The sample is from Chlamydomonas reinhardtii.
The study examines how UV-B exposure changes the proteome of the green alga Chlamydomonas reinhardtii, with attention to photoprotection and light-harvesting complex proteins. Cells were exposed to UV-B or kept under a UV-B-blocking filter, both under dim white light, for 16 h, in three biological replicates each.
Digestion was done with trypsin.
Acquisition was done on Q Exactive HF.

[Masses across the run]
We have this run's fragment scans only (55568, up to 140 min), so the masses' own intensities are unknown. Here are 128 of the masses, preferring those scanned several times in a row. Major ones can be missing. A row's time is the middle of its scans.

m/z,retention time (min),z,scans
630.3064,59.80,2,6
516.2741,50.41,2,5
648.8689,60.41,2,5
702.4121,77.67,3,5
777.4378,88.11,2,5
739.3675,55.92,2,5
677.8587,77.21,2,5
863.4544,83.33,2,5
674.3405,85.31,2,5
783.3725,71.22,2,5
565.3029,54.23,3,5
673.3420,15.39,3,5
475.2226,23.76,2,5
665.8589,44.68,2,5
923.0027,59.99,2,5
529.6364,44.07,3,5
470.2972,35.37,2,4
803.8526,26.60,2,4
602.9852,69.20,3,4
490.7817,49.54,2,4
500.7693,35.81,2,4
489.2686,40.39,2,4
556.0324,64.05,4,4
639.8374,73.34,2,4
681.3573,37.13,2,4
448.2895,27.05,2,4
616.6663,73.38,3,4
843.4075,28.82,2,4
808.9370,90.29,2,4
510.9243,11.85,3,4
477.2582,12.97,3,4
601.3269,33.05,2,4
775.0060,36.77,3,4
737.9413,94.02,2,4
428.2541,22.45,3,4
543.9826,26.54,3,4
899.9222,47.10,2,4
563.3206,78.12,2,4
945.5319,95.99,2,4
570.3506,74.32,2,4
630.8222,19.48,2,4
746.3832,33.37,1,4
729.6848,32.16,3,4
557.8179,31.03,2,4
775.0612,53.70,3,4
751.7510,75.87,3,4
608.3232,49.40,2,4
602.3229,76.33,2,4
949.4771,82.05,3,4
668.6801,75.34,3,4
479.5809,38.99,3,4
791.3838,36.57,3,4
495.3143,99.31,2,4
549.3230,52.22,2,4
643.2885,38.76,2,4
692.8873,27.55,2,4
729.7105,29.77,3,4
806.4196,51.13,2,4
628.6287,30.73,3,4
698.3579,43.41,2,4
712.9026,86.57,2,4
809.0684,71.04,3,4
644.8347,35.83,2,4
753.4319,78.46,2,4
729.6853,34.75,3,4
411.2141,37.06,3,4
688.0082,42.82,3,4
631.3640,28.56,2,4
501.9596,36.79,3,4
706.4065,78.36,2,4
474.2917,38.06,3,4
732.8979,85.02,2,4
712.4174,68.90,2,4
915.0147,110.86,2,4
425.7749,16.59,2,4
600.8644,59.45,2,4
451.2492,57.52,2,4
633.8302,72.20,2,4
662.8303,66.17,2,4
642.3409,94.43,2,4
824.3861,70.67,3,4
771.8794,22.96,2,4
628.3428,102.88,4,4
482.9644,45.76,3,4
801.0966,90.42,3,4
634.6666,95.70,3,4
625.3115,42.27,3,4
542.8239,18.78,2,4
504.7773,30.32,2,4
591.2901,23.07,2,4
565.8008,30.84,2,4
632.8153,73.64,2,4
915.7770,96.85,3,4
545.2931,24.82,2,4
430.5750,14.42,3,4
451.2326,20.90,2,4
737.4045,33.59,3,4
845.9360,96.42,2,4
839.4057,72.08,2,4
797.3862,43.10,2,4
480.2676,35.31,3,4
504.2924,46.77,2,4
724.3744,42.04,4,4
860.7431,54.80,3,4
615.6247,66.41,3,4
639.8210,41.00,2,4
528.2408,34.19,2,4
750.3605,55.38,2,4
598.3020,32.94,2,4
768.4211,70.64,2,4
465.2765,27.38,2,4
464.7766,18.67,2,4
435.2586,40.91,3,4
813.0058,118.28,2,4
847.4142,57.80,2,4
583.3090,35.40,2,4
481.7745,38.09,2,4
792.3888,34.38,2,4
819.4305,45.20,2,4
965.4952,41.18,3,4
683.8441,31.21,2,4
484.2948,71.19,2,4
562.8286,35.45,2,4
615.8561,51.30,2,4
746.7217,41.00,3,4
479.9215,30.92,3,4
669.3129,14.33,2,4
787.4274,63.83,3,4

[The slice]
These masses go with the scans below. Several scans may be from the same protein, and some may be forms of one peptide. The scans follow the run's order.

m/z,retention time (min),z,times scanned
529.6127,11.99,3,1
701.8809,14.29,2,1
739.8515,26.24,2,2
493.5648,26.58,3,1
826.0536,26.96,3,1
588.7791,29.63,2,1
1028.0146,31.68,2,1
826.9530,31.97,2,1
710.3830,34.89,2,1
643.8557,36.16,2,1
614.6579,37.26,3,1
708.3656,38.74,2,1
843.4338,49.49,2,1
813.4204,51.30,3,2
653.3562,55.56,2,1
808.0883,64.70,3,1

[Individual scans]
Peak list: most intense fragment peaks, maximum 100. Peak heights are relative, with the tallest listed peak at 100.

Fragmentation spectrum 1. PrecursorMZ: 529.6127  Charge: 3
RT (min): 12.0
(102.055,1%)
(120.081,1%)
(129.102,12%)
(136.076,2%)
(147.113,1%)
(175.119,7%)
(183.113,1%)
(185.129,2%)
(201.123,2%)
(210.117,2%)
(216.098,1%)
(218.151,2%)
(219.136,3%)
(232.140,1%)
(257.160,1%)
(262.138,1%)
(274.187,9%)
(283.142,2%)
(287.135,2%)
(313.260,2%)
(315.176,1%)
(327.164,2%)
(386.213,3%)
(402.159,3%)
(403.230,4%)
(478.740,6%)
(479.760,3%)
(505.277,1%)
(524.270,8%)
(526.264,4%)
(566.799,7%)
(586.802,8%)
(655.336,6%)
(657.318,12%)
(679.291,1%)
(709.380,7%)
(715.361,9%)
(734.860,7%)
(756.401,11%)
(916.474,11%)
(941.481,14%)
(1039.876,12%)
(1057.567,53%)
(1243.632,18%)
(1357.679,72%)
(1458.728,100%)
Best hit: KTNADVNAVRDEVR
Probability: 0.99
From: AAA+ ATPase domain-containing protein (CHLRE_13g603225v5, A0A2K3D1A4)
What each peak is: 102.06 imm(E); 175.12 y1; 216.10 TN internal; 257.16 y2-NH3; 274.19 y2; 287.14 TNA internal; 327.16 b3-NH3; 402.16 TNAD internal; 403.23 y3; 479.76 y8++; 586.80 y10++; 657.32 b12++; 756.40 y6-NH3; 941.48 y8-NH3; 1057.57 y9; 1243.63 y11; 1357.68 y12; 1458.73 y13

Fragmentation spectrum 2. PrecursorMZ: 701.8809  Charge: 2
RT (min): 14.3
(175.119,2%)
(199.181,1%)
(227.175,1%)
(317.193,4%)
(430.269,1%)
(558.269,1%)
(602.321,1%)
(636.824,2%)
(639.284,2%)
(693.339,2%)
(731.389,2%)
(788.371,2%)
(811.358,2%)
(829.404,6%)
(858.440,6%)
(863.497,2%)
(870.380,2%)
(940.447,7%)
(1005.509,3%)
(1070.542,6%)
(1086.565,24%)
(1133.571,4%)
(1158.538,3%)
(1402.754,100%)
Best hit: LRQFQQAVDAAR
Probability: 0.99
From: Clathrin heavy chain (CHLRE_02g101400v5, A0A2K3E2B8)
What each peak is: 175.12 y1; 317.19 y3; 602.32 y6; 636.82 y11-NH3++; 858.44 y8; 1005.51 y9; 1086.57 b9; 1133.57 y10; 1402.75 precursor

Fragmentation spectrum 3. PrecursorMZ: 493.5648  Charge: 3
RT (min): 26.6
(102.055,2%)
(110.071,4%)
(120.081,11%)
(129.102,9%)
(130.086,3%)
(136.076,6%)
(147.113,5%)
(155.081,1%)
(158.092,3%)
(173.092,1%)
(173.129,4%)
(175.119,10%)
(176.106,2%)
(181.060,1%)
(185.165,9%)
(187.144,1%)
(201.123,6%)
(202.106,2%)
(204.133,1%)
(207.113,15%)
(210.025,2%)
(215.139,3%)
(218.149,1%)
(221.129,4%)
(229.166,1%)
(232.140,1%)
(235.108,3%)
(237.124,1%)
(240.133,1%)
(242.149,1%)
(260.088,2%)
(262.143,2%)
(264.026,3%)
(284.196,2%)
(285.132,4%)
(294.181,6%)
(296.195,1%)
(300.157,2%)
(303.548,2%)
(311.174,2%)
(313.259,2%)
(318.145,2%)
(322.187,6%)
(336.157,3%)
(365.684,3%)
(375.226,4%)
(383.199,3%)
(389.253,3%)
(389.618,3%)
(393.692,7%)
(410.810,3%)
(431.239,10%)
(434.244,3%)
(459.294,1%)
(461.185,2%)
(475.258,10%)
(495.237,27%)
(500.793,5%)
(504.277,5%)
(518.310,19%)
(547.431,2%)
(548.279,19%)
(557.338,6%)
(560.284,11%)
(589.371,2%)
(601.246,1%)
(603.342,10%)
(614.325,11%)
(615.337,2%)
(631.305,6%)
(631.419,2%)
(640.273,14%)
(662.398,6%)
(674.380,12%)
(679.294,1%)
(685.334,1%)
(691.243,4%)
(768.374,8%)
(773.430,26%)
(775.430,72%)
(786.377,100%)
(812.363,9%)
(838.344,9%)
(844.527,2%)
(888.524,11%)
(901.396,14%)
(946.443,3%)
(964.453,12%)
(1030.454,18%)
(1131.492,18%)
Best hit: ISFTEDPEEHFK
Probability: 0.99
From: Clathrin heavy chain (CHLRE_02g101400v5, A0A2K3E2B8)
What each peak is: 102.06 imm(E); 110.07 imm(H); 120.08 imm(F); 129.10 y1-H2O; 130.09 y1-NH3; 147.11 y1; 173.13 a2; 201.12 b2; 294.18 y2; 336.16 y5-H2O++; 393.69 y6++; 431.24 y3; 560.28 y4; 640.27 PEEHF internal; 768.37 y6-H2O; 786.38 y6; 901.40 y7; 1030.45 y8; 1131.49 y9
Further peaks fit a co-eluting peptide: VLTAVDLTR, 2+, precursor 494.30. Ions: 175.12 y1; 389.25 y3; 504.28 y4; 603.34 y5; 674.38 y6; 775.43 y7

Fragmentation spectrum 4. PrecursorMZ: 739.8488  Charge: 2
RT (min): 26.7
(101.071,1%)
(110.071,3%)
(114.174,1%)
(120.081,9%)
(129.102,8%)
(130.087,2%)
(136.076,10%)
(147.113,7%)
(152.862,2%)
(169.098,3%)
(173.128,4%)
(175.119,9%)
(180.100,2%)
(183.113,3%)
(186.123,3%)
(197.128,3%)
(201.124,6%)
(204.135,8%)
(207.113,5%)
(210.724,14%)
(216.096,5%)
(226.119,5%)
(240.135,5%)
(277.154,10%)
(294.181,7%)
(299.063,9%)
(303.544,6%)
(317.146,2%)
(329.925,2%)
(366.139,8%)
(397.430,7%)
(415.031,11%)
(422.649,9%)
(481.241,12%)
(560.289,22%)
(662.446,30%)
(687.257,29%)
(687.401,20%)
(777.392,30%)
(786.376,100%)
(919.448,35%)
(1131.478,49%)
The same neutral mass as scan 3, at another charge and at about the same time. Recurring here: that scan's b2, y1, y2, y4 and y6.
Best hit: ISFTEDPEEHFK
Probability: 0.90
From: Clathrin heavy chain (CHLRE_02g101400v5, A0A2K3E2B8)
What each peak is: 110.07 imm(H); 120.08 imm(F); 129.10 y1-H2O; 130.09 y1-NH3; 147.11 y1; 173.13 a2; 183.11 b2-H2O; 201.12 b2; 277.15 y2-NH3; 294.18 y2; 560.29 y4; 786.38 y6

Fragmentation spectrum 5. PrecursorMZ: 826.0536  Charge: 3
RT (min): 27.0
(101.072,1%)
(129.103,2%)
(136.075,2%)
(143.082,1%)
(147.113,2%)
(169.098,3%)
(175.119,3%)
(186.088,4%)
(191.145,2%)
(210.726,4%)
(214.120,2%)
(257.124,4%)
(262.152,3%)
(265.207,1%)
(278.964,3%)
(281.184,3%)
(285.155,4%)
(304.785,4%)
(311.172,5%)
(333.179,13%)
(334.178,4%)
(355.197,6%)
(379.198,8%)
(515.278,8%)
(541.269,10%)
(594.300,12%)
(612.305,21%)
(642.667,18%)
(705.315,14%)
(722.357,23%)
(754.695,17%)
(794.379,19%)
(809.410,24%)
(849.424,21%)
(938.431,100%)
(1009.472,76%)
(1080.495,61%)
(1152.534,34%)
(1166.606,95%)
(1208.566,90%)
Best hit: GQAAAAAAAEAQEQGAAASEQGGAFSR
Probability: 0.90
From: Uncharacterized protein (CHLRE_06g286000v5, A0A2K3DQ06)
What each peak is: 101.07 imm(Q); 143.08 AA internal; 175.12 y1; 186.09 b2; 214.12 AAA internal; 257.12 b3; 262.15 y2; 285.16 AAAA internal; 541.27 b7; 594.30 y6; 612.31 b8; 722.36 y7; 794.38 b10-H2O; 938.43 y9; 1009.47 y10; 1080.50 y11; 1208.57 y13

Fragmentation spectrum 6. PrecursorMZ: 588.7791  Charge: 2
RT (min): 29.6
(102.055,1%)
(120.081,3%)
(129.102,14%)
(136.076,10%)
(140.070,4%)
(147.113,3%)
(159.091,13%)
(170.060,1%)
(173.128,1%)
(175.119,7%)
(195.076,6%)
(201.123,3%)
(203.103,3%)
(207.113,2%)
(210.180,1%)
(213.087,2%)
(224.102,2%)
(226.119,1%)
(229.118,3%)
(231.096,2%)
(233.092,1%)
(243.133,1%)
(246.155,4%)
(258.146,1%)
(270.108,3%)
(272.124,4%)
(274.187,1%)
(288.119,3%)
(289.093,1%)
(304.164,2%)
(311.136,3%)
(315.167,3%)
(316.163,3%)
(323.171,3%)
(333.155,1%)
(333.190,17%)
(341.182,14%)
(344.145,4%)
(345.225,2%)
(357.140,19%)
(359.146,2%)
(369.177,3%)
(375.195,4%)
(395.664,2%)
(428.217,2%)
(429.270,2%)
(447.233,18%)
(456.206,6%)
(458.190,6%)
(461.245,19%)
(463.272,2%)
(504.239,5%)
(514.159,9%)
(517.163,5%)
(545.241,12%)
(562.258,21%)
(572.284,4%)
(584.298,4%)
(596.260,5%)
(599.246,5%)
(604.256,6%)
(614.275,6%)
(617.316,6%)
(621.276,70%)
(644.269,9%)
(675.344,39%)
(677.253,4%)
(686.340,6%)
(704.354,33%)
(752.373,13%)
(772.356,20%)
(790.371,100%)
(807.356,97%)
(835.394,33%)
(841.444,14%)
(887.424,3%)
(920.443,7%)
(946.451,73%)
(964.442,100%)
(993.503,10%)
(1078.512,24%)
Best hit: ETGVDLDNWK
Probability: 0.99
From: ACT domain-containing protein (CHLRE_18g749447v5, A0A2K3CNJ5)
What each peak is: 102.06 a1; 129.10 y1-H2O; 147.11 y1; 159.09 imm(W); 203.10 a2; 213.09 b2-H2O; 231.10 b2; 258.15 TGV internal; 270.11 b3-H2O; 272.12 GVD internal; 288.12 b3; 316.16 y2-NH3; 333.19 y2; 344.15 DLD internal; 369.18 b4-H2O; 447.23 y3; 458.19 DLDN internal; 545.24 y4-NH3; 562.26 y4; 675.34 y5; 772.36 y6-H2O; 790.37 y6; 946.45 y8

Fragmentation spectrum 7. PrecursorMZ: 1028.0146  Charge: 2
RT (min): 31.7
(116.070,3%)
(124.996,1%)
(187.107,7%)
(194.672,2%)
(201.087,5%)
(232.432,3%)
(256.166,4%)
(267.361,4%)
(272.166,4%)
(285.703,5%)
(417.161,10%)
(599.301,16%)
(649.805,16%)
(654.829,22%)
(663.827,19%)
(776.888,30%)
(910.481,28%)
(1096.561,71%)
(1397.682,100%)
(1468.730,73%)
Best hit: LVDTRPVEADTEAATVAEAP
Probability: 0.90
From: Uncharacterized protein (CHLRE_07g315550v5, A0A2K3DIN9)
What each peak is: 116.07 y1; 187.11 y2; 201.09 EA internal; 417.16 EADT internal; 599.30 b11++; 654.83 b12-H2O++; 663.83 b12++; 776.89 b15-NH3++; 1096.56 b10; 1397.68 b13; 1468.73 b14

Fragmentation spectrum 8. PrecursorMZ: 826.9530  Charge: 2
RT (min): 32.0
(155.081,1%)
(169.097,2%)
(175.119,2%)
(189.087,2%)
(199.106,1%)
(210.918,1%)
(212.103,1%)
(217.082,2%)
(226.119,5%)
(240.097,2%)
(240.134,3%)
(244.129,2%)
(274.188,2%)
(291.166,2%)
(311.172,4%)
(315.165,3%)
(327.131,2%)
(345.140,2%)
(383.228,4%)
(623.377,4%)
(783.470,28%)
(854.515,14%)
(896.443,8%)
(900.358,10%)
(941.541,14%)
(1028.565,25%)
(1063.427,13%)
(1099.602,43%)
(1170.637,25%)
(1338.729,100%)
Best hit: ATAAPAAASSAPGLIEVR
Probability: 0.99
From: NIPSNAP domain-containing protein (CHLRE_01g015750v5, A0A2K3E5U6)
What each peak is: 155.08 b2-H2O; 169.10 AP internal; 175.12 y1; 226.12 b3-H2O; 240.13 AAP internal; 244.13 b3; 274.19 y2; 311.17 AAPA internal; 315.17 b4; 783.47 y7; 854.52 y8; 941.54 y9; 1028.57 y10; 1099.60 y11; 1170.64 y12; 1338.73 y14

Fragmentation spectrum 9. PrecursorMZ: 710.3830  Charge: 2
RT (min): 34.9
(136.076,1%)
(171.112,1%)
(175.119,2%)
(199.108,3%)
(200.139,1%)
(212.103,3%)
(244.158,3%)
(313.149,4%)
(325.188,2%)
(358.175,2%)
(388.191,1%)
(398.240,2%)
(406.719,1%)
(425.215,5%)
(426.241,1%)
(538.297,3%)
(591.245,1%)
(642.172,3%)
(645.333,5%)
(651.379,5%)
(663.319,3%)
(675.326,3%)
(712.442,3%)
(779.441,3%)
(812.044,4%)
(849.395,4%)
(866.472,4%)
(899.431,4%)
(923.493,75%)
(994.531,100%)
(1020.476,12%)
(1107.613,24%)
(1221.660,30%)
Best hit: TPNLAGSQIISYR
Probability: 0.99
From: Clathrin heavy chain (CHLRE_02g101400v5, A0A2K3E2B8)
What each peak is: 136.08 imm(Y); 171.11 a2; 175.12 y1; 199.11 b2; 212.10 PN internal; 313.15 b3; 325.19 PNL internal; 425.22 y3; 538.30 y4; 651.38 y5; 779.44 y6; 866.47 y7; 923.49 y8; 994.53 y9; 1107.61 y10; 1221.66 y11

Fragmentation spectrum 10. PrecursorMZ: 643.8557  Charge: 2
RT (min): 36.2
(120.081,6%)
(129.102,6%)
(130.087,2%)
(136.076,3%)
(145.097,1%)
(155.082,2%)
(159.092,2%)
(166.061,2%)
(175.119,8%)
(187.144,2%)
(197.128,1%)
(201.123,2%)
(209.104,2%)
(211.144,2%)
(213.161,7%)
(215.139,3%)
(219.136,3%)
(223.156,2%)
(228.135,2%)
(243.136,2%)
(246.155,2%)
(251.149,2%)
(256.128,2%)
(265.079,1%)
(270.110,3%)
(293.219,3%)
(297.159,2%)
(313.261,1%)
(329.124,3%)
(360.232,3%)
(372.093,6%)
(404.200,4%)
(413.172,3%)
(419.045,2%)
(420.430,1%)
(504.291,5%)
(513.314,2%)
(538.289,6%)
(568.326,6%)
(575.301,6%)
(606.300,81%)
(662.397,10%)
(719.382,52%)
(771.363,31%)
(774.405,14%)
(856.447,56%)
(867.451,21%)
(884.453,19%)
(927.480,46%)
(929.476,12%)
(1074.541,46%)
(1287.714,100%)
Best hit: VLFAHLPNYGR
Probability: 0.99
From: Clathrin heavy chain (CHLRE_02g101400v5, A0A2K3E2B8)
What each peak is: 120.08 imm(F); 136.08 imm(Y); 175.12 y1; 209.10 AH internal; 211.14 LP internal; 213.16 b2; 223.16 HL-CO internal; 251.15 HL internal; 360.23 b3; 568.33 b5; 606.30 y5; 719.38 y6; 856.45 y7; 927.48 y8; 1074.54 y9

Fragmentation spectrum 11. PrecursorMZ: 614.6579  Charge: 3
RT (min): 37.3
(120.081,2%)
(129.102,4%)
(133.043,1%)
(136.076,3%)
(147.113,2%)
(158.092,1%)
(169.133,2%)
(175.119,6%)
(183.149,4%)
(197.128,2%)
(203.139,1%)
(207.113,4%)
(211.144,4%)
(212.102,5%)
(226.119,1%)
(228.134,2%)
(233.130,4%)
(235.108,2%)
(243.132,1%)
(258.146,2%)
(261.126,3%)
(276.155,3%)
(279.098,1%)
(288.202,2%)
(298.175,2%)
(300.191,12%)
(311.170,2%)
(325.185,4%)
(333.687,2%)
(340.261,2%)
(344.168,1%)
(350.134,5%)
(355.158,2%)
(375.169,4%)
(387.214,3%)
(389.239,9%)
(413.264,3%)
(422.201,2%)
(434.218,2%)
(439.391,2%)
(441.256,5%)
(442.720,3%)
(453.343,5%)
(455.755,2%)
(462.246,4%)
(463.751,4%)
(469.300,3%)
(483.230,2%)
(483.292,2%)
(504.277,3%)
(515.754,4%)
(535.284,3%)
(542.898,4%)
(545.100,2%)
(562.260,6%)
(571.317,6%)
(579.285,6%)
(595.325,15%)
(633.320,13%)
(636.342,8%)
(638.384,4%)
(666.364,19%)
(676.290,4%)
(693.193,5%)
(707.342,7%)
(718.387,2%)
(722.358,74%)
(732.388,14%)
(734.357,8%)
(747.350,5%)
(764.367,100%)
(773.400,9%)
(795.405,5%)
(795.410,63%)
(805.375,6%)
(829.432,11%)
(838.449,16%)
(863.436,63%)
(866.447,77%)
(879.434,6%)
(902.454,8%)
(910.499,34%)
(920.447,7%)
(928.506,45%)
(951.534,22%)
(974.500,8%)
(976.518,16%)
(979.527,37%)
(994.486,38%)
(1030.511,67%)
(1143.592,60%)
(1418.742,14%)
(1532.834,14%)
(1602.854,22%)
Best hit: RGNLPGAEALVGQQFER
Probability: 0.99
From: Clathrin heavy chain (CHLRE_02g101400v5, A0A2K3E2B8)
What each peak is: 120.08 imm(F); 158.09 y1-NH3; 175.12 y1; 226.12 y3++; 325.19 NLP internal; 333.69 b7++; 355.16 PGAE internal; 441.26 b4; 562.26 y4-NH3; 579.29 y4; 595.33 b6; 666.36 b7; 707.34 y5; 747.35 y6-NH3; 764.37 y6; 795.41 b8; 838.45 a9; 863.44 y7; 866.45 b9; 951.53 a10; 976.52 y8; 979.53 b10
Further peaks fit a co-eluting peptide: M(+15.99)LNPNIIGAEHYNIAR, 3+, precursor 614.65. Ions: 261.13 b2; 375.17 b3; 636.34 y5; 773.40 y6; 1030.51 y9; 1143.59 y10

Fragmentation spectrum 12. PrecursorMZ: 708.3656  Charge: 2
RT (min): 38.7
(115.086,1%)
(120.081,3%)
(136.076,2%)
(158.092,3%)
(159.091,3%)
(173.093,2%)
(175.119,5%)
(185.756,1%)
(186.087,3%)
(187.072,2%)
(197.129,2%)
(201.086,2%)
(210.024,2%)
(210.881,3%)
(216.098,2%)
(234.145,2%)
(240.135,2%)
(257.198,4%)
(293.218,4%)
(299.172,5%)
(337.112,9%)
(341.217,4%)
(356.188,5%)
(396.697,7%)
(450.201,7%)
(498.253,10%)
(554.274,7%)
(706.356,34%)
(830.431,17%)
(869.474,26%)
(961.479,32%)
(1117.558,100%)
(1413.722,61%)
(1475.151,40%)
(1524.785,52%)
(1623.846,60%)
Best hit: NAIGVMQEGLVER
Probability: 0.90
From: AAA+ ATPase domain-containing protein (CHLRE_13g603225v5, A0A2K3D1A4)
What each peak is: 158.09 a2; 175.12 y1; 186.09 b2; 299.17 b3; 341.22 AIGV internal; 356.19 b4; 830.43 y7; 961.48 y8; 1117.56 y10

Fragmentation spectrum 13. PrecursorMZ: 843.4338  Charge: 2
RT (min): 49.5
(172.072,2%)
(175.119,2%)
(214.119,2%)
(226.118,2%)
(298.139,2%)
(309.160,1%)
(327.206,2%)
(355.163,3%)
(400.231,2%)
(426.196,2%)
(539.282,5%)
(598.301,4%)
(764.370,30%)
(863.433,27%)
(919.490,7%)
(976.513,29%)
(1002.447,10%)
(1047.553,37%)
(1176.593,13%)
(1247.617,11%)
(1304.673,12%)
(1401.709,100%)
Against scan 11, the neutral mass is about 156.10 Da lighter. Shared peaks include that scan's y1, y6, y7 and y8.
Best hit: GNLPGAEALVGQQFER
Probability: 0.99
From: Clathrin heavy chain (CHLRE_02g101400v5, A0A2K3E2B8)
What each peak is: 172.07 b2; 175.12 y1; 226.12 PGA internal; 426.20 PGAEA internal; 539.28 PGAEAL internal; 764.37 y6; 863.43 y7; 976.51 y8; 1047.55 y9; 1176.59 y10; 1247.62 y11; 1304.67 y12; 1401.71 y13

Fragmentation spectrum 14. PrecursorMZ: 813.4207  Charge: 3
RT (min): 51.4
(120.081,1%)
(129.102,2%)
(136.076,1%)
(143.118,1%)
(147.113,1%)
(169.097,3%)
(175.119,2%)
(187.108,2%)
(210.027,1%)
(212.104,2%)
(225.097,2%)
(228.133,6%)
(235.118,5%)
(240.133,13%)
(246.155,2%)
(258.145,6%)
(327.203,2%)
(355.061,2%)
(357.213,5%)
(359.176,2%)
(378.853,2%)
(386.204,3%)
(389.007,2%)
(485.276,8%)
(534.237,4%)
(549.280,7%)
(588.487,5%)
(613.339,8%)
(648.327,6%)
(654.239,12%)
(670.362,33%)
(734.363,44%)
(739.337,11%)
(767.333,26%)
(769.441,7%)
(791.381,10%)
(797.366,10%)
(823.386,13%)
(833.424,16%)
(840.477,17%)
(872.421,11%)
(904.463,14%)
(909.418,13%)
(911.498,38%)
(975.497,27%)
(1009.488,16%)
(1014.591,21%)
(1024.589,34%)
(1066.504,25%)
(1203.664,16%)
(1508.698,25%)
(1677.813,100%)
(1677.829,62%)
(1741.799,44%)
Best hit: VSAVQVIPHC(+57.02)C(+57.02)VLAAVGQGM(+15.99)VAR
Probability: 0.99
From: ACT domain-containing protein (CHLRE_18g749447v5, A0A2K3CNJ5)
What each peak is: 169.10 b2-H2O; 175.12 y1; 187.11 b2; 228.13 AVG internal; 240.13 b3-H2O; 246.16 y2; 258.15 b3; 327.20 VQV internal; 357.21 b4; 359.18 y7-NH3++; 386.20 SAVQ internal; 485.28 b5; 549.28 y5; 613.34 y6-CH4SO; 670.36 y7-CH4SO; 734.36 y7; 767.33 PHC(+57.02)C(+57.02)VL internal; 833.42 y8; 904.46 y9; 911.50 y10-CH4SO; 975.50 y10; 1024.59 y11-CH4SO; 1677.83 y16-CH4SO

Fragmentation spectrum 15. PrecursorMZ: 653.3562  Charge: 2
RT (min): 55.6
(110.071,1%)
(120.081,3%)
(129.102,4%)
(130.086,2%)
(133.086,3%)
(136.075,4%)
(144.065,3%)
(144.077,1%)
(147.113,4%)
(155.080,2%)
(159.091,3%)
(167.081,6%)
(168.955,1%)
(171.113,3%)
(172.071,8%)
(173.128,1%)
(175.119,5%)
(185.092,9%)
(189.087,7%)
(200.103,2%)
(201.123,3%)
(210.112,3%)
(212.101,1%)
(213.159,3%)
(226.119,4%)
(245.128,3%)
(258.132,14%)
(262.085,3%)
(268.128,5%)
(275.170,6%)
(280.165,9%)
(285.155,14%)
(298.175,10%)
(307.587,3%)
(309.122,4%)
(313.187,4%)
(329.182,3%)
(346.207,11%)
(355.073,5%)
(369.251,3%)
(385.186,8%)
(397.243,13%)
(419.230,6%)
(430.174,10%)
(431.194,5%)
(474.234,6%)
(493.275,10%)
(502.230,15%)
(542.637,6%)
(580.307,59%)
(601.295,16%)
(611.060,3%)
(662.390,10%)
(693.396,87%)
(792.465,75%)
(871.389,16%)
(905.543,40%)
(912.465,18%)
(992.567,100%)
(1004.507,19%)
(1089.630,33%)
Best hit: DTPSLVISFAQK
Probability: 0.99
From: Clathrin heavy chain (CHLRE_02g101400v5, A0A2K3E2B8)
What each peak is: 120.08 imm(F); 129.10 y1-H2O; 130.09 y1-NH3; 147.11 y1; 167.08 PS-H2O internal; 173.13 SL-CO internal; 185.09 PS internal; 189.09 a2; 200.10 AQ internal; 201.12 SL internal; 213.16 LV internal; 275.17 y2; 280.17 PSL-H2O internal; 298.18 PSL internal; 329.18 y3-NH3; 346.21 y3; 397.24 PSLV internal; 419.23 ISFA internal; 493.28 y4; 580.31 y5; 693.40 y6; 792.47 y7; 905.54 y8; 992.57 y9; 1089.63 y10

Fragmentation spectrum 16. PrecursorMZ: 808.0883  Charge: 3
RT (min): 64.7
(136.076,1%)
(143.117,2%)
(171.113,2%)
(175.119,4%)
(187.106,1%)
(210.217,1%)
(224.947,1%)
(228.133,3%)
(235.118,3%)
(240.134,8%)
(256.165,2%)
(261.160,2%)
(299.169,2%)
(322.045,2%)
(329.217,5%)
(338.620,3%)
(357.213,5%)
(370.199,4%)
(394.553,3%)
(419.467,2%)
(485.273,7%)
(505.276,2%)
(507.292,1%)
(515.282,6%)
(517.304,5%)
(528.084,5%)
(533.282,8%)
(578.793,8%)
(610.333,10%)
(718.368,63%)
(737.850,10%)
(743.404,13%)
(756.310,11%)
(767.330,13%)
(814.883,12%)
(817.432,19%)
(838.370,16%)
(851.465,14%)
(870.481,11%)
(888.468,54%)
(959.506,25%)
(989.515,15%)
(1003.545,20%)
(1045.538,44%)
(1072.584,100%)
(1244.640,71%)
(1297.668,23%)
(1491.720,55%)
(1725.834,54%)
Relative to scan 14, this peptide measures about 16.00 Da lighter. The peaks in common include that scan's b2, b4, b5 and y1. Moved by the same mass: scan 14's y5 to 533.28, y7 to 718.37, y8 to 817.43, y9 to 888.47, y10 to 959.51.
Best hit: VSAVQVIPHC(+57.02)C(+57.02)VLAAVGQGMVAR
Probability: 0.99
From: ACT domain-containing protein (CHLRE_18g749447v5, A0A2K3CNJ5)
What each peak is: 143.12 AV-CO internal; 171.11 AV internal; 175.12 y1; 187.11 b2; 228.13 VQ internal; 235.12 PH internal; 240.13 b3-H2O; 256.17 LAA internal; 299.17 AVQ internal; 329.22 a4; 357.21 b4; 485.27 b5; 533.28 y5; 718.37 y7; 737.85 y14-NH3++; 767.33 PHC(+57.02)C(+57.02)VL internal; 814.88 y15++; 817.43 y8; 888.47 y9; 959.51 y10; 1072.58 y11; 1491.72 y14; 1725.83 y16

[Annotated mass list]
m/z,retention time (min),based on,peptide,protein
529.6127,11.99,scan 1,KTNADVNAVRDEVR,AAA+ ATPase domain-containing protein (A0A2K3D1A4)
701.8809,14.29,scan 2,LRQFQQAVDAAR,Clathrin heavy chain (A0A2K3E2B8)
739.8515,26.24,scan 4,ISFTEDPEEHFK,Clathrin heavy chain (A0A2K3E2B8)
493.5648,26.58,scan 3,ISFTEDPEEHFK,Clathrin heavy chain (A0A2K3E2B8)
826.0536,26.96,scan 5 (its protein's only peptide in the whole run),GQAAAAAAAEAQEQGAAASEQGGAFSR,Uncharacterized protein (A0A2K3DQ06) (rests on one peptide)
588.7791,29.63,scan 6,ETGVDLDNWK,ACT domain-containing protein (A0A2K3CNJ5)
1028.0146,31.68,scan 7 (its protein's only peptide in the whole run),LVDTRPVEADTEAATVAEAP,Uncharacterized protein (A0A2K3DIN9) (rests on one peptide)
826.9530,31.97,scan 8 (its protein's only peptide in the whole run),ATAAPAAASSAPGLIEVR,NIPSNAP domain-containing protein (A0A2K3E5U6) (rests on one peptide)
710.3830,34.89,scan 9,TPNLAGSQIISYR,Clathrin heavy chain (A0A2K3E2B8)
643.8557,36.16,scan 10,VLFAHLPNYGR,Clathrin heavy chain (A0A2K3E2B8)
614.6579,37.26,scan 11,RGNLPGAEALVGQQFER,Clathrin heavy chain (A0A2K3E2B8)
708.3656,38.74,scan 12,NAIGVMQEGLVER,AAA+ ATPase domain-containing protein (A0A2K3D1A4)
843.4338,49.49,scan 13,GNLPGAEALVGQQFER,Clathrin heavy chain (A0A2K3E2B8)
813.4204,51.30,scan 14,VSAVQVIPHC(+57.02)C(+57.02)VLAAVGQGM(+15.99)VAR,ACT domain-containing protein (A0A2K3CNJ5)
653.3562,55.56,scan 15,DTPSLVISFAQK,Clathrin heavy chain (A0A2K3E2B8)
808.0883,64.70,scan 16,VSAVQVIPHC(+57.02)C(+57.02)VLAAVGQGMVAR,ACT domain-containing protein (A0A2K3CNJ5)

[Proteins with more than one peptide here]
- Scans 1 and 12: 2 peptides of AAA+ ATPase domain-containing protein (CHLRE_13g603225v5, A0A2K3D1A4). These scans cover residues 70-83 and 127-139 of its 412 residues.
- Scans 2, 3, 4, 9, 10, 11, 13 and 15: 7 peptides of Clathrin heavy chain (CHLRE_02g101400v5, A0A2K3E2B8). These scans cover residues 149-161, 218-229, 364-380, 730-741, 1227-1237 and 1245-1256 of its 1711 residues.
- Scans 6, 14 and 16: 2 peptides of ACT domain-containing protein (CHLRE_18g749447v5, A0A2K3CNJ5). These scans cover residues 487-509 and 614-623 of its 923 residues.